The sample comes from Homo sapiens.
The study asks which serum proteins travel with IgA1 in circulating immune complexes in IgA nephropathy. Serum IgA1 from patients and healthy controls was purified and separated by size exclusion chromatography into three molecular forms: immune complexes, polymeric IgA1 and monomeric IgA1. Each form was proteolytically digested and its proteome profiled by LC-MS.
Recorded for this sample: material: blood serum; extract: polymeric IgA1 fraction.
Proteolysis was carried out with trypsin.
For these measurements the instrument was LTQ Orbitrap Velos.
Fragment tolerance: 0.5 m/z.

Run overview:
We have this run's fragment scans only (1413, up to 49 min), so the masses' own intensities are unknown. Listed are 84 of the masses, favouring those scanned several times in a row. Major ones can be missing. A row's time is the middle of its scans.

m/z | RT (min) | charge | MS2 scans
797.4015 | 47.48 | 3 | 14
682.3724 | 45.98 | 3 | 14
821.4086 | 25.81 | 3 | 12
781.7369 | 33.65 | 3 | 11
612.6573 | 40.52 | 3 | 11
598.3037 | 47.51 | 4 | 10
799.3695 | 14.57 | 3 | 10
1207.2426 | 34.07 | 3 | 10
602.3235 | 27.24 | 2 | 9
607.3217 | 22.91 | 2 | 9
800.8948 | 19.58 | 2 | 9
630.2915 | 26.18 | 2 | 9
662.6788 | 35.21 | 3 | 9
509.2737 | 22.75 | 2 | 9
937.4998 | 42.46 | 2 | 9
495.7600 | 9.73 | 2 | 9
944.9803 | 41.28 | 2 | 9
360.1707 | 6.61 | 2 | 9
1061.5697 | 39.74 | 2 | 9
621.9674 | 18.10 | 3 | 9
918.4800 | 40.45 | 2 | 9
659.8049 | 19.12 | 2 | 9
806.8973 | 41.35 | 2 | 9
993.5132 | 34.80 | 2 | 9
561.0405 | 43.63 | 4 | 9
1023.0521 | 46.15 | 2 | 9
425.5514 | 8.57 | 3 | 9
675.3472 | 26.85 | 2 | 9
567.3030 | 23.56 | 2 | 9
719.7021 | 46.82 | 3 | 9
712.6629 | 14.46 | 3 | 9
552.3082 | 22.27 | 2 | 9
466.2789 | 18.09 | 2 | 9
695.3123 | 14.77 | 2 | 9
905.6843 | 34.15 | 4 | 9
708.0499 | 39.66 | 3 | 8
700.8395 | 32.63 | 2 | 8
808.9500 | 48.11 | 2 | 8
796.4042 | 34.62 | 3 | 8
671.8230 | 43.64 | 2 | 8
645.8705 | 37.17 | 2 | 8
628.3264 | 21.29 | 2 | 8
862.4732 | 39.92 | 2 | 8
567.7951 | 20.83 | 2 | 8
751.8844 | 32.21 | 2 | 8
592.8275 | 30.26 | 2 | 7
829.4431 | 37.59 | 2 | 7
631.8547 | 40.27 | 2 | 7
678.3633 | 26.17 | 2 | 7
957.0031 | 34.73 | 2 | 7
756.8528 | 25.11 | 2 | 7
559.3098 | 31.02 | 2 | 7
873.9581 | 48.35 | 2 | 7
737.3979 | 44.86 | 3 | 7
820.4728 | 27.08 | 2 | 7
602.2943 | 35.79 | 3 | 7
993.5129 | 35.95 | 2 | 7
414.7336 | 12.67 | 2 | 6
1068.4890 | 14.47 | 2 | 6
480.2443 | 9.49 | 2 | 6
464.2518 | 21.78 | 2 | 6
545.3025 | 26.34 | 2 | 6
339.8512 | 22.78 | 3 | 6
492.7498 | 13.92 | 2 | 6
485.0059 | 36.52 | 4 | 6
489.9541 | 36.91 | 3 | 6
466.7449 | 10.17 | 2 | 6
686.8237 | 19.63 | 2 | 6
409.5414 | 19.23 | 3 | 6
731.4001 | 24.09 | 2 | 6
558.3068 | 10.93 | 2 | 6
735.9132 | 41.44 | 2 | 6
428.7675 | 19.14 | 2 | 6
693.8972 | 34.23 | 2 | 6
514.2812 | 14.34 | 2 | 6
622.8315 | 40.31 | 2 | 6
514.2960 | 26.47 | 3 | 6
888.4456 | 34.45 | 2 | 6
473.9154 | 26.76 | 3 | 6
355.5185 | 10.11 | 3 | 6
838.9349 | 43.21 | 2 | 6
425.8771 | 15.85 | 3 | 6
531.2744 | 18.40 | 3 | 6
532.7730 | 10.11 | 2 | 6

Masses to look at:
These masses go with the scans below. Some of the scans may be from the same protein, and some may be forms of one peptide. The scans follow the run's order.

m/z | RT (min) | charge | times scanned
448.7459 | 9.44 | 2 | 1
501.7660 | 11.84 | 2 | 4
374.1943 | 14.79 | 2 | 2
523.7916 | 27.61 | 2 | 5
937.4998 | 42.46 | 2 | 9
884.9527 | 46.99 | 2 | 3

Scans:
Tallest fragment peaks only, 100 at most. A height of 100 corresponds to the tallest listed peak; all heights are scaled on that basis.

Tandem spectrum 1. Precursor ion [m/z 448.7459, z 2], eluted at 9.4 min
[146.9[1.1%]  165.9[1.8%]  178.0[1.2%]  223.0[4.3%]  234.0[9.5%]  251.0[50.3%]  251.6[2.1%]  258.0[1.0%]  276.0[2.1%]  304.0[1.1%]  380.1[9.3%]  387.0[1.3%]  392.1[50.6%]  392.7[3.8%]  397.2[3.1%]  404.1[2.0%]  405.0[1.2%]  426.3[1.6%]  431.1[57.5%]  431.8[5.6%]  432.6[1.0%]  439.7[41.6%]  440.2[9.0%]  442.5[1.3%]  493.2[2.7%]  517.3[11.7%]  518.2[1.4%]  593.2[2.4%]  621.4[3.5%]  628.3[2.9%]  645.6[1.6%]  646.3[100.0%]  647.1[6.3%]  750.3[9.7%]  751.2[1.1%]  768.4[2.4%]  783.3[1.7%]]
Call: unassigned

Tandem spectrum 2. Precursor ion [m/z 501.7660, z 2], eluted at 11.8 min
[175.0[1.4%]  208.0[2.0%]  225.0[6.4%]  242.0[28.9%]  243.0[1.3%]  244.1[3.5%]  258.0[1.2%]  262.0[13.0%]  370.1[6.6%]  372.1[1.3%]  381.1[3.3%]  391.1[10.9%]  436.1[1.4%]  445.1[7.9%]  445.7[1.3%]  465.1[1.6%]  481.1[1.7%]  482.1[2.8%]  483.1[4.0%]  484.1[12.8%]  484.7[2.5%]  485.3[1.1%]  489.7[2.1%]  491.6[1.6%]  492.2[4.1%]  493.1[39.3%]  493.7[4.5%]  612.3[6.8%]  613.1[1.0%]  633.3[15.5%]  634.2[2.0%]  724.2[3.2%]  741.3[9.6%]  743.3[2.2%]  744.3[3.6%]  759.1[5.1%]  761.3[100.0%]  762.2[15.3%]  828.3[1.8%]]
Call: QIQEELSR, probability 90%
Fragment matches:
y2+: 262.0
y5+: 633.3
y6+: 761.3
y6++: 381.1
b2+: 242.0
b3+: 370.1
b6+: 741.3
b7+: 828.3
y2-H2O+: 244.1
y6-H2O+: 743.3
y6-NH3+: 744.3
b2-NH3+: 225.0
b4-H2O+: 481.1
b4-NH3+: 482.1
b6-NH3+: 724.2
prec-H2O++: 493.1
y5+ isotope: 634.2
y6+ isotope: 762.2

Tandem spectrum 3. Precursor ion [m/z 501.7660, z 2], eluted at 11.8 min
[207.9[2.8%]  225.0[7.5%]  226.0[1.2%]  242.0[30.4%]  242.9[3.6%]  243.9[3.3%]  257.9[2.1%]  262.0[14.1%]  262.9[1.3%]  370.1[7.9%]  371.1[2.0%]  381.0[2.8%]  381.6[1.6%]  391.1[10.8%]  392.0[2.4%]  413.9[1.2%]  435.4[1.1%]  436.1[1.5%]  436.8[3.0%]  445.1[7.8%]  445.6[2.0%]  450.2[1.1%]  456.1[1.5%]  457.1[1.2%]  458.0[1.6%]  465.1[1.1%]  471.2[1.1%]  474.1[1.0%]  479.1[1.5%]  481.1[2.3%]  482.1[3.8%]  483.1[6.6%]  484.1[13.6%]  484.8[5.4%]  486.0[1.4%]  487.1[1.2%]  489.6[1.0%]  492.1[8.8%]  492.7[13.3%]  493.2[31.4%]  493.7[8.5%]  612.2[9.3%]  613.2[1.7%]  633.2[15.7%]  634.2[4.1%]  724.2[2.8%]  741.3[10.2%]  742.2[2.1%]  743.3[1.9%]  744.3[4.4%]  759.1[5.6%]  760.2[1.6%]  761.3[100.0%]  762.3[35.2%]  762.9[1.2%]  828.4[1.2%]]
The same precursor as scan 2 and at about the same time. The peaks in common include that scan's b2+, b3+, b6+, y2+, y5+, y6+ and y6++.
Call: QIQEELSR, probability 90%
Fragment matches:
y2+: 262.0
y5+: 633.2
y6+: 761.3
y6++: 381.0
b2+: 242.0
b3+: 370.1
b6+: 741.3
y6-NH3+: 744.3
b2-NH3+: 225.0
b4-H2O+: 481.1
b4-NH3+: 482.1
b6-NH3+: 724.2
prec-H2O++: 492.7
b3+ isotope: 371.1
y5+ isotope: 634.2
b6+ isotope: 742.2
y6+ isotope: 762.3

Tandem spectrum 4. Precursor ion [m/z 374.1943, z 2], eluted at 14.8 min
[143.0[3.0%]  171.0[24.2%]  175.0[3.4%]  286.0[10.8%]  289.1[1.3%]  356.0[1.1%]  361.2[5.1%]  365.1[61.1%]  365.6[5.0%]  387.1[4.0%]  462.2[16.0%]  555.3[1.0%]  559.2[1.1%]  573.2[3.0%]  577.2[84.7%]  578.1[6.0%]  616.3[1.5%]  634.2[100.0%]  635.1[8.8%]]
Call: IGDALCR, probability 98%
Fragment matches:
y1+: 175.0
y4+: 462.2
y5+: 577.2
y6+: 634.2
b2+: 171.0
b3+: 286.0
b6+: 573.2
y5-H2O+: 559.2
y6-H2O+: 616.3
b6-H2O+: 555.3
a2+: 143.0
prec-H2O++: 365.1
y5+ isotope: 578.1
y6+ isotope: 635.1

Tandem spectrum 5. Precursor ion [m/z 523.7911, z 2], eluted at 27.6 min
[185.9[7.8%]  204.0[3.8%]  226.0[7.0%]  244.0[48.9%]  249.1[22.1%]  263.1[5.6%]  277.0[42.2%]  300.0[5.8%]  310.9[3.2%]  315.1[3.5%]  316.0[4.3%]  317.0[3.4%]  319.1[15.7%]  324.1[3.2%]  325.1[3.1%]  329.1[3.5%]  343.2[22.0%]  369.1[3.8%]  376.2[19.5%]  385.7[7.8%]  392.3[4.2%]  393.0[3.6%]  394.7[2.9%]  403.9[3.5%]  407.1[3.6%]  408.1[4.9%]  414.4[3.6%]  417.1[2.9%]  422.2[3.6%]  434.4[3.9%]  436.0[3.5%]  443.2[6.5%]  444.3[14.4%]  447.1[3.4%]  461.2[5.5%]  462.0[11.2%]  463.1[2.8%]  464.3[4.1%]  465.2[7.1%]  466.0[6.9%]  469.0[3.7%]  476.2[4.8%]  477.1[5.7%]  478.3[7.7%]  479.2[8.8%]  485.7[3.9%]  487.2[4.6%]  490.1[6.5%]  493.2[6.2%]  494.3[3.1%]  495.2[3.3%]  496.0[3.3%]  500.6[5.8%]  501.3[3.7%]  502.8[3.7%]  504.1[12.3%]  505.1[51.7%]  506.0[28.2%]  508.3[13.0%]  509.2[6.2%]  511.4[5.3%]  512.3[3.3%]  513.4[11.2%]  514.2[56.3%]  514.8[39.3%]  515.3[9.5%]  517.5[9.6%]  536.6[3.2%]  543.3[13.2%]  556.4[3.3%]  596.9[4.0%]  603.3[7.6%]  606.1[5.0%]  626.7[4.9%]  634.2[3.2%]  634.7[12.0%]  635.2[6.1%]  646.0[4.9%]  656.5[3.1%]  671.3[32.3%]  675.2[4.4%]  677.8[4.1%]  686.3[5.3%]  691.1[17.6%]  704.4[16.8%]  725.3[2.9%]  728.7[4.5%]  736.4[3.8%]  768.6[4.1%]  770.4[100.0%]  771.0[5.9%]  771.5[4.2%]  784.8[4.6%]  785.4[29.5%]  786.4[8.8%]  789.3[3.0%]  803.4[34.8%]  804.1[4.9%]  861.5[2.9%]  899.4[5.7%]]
Call: DKVSLIKDE, probability 80%
Fragment matches:
y2+: 263.1
y4+: 504.1
y6+: 704.4
y7+: 803.4
b2+: 244.0
b3+: 343.2
b5+: 543.3
b6+: 656.5
b8+: 899.4
y4-NH3+: 487.2
y6-H2O+: 686.3
y7-H2O+: 785.4
b2-H2O+: 226.0
a3+: 315.1
prec-H2O++: 514.8

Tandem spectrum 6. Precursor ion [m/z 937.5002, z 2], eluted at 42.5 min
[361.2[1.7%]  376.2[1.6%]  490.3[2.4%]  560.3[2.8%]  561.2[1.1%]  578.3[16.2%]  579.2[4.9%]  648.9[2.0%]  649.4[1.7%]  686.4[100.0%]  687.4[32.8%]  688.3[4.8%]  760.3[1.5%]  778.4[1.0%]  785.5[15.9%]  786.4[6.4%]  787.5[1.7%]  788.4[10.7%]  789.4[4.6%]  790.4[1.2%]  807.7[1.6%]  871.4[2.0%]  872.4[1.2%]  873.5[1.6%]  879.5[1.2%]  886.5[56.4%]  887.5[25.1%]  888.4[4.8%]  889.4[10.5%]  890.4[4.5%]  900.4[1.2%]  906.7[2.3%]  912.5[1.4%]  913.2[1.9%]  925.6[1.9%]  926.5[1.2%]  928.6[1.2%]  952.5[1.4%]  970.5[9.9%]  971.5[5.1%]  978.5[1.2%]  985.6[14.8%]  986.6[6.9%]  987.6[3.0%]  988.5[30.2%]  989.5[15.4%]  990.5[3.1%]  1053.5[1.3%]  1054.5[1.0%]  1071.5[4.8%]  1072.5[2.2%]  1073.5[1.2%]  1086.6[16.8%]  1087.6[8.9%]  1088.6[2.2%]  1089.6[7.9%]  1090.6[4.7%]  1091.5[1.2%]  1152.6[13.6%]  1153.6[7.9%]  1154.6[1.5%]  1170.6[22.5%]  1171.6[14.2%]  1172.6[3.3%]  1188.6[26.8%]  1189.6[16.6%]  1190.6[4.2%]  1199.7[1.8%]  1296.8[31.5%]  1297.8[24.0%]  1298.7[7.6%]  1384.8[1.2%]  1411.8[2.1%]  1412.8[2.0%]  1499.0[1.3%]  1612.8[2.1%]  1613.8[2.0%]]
Call: LFDSDPITVTVPVEVSR, probability 99%
Fragment matches:
y4+: 490.3
y6+: 686.4
y7+: 785.5
y8+: 886.5
y9+: 985.6
y10+: 1086.6
y12+: 1296.8
y13+: 1411.8
b5+: 578.3
b7+: 788.4
b8+: 889.4
b9+: 988.5
b10+: 1089.6
b11+: 1188.6
b13+: 1384.8
b15+: 1612.8
b5-H2O+: 560.3
b8-H2O+: 871.4
b9-H2O+: 970.5
b10-H2O+: 1071.5
b11-H2O+: 1170.6
b5-H2O+ isotope: 561.2
b5+ isotope: 579.2
y6+ isotope: 687.4
y7+ isotope: 786.4
b7+ isotope: 789.4
b8-H2O+ isotope: 872.4
y8+ isotope: 887.5
b8+ isotope: 890.4
b9-H2O+ isotope: 971.5
y9+ isotope: 986.6
b9+ isotope: 989.5
b10-H2O+ isotope: 1072.5
y10+ isotope: 1087.6
b10+ isotope: 1090.6
b11-H2O+ isotope: 1171.6
b11+ isotope: 1189.6
y12+ isotope: 1297.8
y13+ isotope: 1412.8

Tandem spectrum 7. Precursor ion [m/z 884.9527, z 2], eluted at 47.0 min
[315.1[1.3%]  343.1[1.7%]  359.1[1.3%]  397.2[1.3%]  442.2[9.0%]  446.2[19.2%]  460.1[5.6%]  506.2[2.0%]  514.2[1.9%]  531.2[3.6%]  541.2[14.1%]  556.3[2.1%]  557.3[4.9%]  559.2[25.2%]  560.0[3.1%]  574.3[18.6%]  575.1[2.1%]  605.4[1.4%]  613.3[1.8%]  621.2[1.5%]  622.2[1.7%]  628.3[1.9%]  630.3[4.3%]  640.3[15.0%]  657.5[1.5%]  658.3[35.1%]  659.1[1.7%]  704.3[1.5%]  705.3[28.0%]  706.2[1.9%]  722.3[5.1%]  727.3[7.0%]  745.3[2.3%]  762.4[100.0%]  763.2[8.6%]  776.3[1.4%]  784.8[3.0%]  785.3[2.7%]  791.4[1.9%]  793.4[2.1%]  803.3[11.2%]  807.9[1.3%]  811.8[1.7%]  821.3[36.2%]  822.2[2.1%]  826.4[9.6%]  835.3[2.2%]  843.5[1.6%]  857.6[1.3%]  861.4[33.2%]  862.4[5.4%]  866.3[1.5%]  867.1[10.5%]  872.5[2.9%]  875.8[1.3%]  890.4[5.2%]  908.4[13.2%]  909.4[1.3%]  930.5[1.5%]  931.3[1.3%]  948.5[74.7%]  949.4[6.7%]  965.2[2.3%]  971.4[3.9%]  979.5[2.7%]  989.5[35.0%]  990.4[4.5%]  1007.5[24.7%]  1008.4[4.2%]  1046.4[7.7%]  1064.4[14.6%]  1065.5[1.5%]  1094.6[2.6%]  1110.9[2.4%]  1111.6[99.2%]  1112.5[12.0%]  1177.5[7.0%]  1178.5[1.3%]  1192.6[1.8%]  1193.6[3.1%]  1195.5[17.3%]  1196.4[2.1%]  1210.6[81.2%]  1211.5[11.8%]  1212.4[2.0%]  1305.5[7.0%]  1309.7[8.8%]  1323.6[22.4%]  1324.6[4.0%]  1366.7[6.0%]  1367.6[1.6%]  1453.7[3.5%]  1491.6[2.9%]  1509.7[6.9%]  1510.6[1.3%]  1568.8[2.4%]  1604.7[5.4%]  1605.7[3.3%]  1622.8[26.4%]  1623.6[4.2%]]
Call: VTDSGVVYSVGMQWLK, probability 99%
Fragment matches:
y3+: 446.2
y4+: 574.3
y5+: 705.3
y6+: 762.4
y7+: 861.4
y8+: 948.5
y9+: 1111.6
y10+: 1210.6
y11+: 1309.7
y12+: 1366.7
y13+: 1453.7
y13++: 727.3
y14+: 1568.8
y14++: 784.8
y15++: 835.3
b5+: 460.1
b6+: 559.2
b7+: 658.3
b8+: 821.3
b9+: 908.4
b10+: 1007.5
b11+: 1064.4
b12+: 1195.5
b13+: 1323.6
b14+: 1509.7
b15+: 1622.8
y4-NH3+: 557.3
y6-NH3+: 745.3
y9-NH3+: 1094.6
y10-NH3+: 1193.6
y15-H2O++: 826.4
b5-H2O+: 442.2
b6-H2O+: 541.2
b7-H2O+: 640.3
b8-H2O+: 803.3
b9-H2O+: 890.4
b10-H2O+: 989.5
b11-H2O+: 1046.4
b12-H2O+: 1177.5
b13-H2O+: 1305.5
b14-H2O+: 1491.6
b15-H2O+: 1604.7
a6+: 531.2
a7+: 630.3
a8+: 793.4
a10+: 979.5
y4+ isotope: 575.1
b7+ isotope: 659.1
y5+ isotope: 706.2
y6+ isotope: 763.2
b8+ isotope: 822.2
y7+ isotope: 862.4
b9+ isotope: 909.4
y8+ isotope: 949.4
b10+ isotope: 1008.4
b11+ isotope: 1065.5
y9+ isotope: 1112.5
b12-H2O+ isotope: 1178.5
b12+ isotope: 1196.4
y10+ isotope: 1211.5
b13+ isotope: 1324.6
y12+ isotope: 1367.6
b14+ isotope: 1510.6
b15+ isotope: 1623.6

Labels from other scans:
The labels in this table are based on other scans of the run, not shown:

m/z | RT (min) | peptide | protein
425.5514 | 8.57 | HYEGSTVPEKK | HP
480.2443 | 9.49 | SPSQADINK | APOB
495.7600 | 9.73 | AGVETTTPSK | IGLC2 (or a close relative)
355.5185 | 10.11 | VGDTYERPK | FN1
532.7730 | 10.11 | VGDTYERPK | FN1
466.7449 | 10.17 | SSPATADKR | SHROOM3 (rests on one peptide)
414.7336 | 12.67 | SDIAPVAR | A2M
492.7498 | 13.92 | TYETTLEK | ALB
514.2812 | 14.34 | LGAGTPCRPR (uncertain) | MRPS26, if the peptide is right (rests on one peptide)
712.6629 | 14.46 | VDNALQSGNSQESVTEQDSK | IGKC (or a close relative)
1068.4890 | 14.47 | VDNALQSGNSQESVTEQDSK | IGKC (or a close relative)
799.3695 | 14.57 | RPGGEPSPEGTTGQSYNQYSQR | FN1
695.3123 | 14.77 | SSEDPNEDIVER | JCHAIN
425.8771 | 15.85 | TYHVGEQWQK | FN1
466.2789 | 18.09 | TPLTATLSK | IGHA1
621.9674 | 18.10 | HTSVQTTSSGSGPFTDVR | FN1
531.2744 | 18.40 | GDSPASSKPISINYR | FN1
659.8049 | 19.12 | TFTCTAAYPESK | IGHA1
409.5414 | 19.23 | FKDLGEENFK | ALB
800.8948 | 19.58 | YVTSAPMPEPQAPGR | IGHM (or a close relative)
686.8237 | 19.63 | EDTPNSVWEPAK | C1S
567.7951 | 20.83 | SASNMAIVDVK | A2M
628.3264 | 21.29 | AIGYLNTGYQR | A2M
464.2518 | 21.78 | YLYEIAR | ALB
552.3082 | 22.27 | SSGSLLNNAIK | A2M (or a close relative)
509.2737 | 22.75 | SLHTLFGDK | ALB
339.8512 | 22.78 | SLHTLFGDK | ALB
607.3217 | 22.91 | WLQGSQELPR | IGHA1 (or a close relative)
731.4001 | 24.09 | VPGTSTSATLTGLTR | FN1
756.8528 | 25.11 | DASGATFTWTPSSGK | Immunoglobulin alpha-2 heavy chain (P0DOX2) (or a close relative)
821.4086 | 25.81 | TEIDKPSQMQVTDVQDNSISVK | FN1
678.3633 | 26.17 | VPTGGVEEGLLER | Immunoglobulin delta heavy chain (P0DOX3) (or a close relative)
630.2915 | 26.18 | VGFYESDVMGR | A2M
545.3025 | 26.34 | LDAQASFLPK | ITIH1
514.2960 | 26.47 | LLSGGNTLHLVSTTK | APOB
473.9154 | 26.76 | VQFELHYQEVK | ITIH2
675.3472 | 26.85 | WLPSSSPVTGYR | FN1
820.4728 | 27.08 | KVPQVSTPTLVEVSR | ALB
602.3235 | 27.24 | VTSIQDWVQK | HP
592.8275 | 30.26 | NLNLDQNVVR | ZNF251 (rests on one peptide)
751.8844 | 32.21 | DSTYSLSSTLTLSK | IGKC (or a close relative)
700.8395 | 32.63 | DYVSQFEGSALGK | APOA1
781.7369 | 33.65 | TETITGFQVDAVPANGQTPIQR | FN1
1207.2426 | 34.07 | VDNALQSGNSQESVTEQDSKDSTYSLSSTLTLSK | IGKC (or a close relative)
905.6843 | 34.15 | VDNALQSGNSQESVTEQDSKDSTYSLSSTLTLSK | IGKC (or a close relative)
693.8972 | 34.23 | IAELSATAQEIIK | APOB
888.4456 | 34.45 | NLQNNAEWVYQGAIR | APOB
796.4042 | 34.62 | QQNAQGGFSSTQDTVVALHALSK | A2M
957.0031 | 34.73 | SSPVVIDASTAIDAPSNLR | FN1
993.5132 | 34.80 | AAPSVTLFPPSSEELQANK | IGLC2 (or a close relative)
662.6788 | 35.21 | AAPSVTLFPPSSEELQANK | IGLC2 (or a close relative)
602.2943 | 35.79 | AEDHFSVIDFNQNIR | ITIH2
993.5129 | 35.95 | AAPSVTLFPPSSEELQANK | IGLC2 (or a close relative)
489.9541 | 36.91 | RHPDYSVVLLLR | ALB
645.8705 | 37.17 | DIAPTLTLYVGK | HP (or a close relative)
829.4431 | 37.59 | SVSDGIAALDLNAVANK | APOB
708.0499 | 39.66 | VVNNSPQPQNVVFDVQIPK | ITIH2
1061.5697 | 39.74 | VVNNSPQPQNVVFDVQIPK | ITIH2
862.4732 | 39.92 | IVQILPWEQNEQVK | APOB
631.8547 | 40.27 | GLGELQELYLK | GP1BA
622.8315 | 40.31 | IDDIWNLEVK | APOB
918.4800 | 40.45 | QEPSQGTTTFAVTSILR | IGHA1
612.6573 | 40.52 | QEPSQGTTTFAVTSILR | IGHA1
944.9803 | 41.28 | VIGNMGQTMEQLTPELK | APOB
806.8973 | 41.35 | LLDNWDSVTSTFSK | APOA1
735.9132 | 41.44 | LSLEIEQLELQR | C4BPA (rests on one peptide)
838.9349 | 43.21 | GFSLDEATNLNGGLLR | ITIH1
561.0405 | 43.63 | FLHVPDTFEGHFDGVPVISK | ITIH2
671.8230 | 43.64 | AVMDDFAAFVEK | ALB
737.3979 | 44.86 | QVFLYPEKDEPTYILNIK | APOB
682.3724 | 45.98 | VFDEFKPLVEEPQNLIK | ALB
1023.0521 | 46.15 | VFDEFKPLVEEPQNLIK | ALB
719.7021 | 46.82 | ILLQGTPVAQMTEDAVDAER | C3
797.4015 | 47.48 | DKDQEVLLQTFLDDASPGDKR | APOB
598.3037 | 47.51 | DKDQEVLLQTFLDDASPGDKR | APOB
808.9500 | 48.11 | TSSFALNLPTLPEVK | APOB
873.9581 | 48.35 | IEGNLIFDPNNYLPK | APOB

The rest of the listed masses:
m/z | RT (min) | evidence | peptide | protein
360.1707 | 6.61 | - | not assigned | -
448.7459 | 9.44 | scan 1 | not assigned | -
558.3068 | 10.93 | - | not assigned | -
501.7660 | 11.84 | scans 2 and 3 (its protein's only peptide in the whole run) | QIQEELSR | GOLGB1 (rests on one peptide)
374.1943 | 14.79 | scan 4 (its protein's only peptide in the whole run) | IGDALCR | GPR183 (rests on one peptide)
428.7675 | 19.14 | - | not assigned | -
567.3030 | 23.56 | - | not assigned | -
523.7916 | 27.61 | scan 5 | DKVSLIKDE (uncertain) | -
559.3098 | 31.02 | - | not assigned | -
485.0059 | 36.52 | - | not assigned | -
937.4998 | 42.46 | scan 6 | LFDSDPITVTVPVEVSR | CLU
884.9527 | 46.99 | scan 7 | VTDSGVVYSVGMQWLK | FN1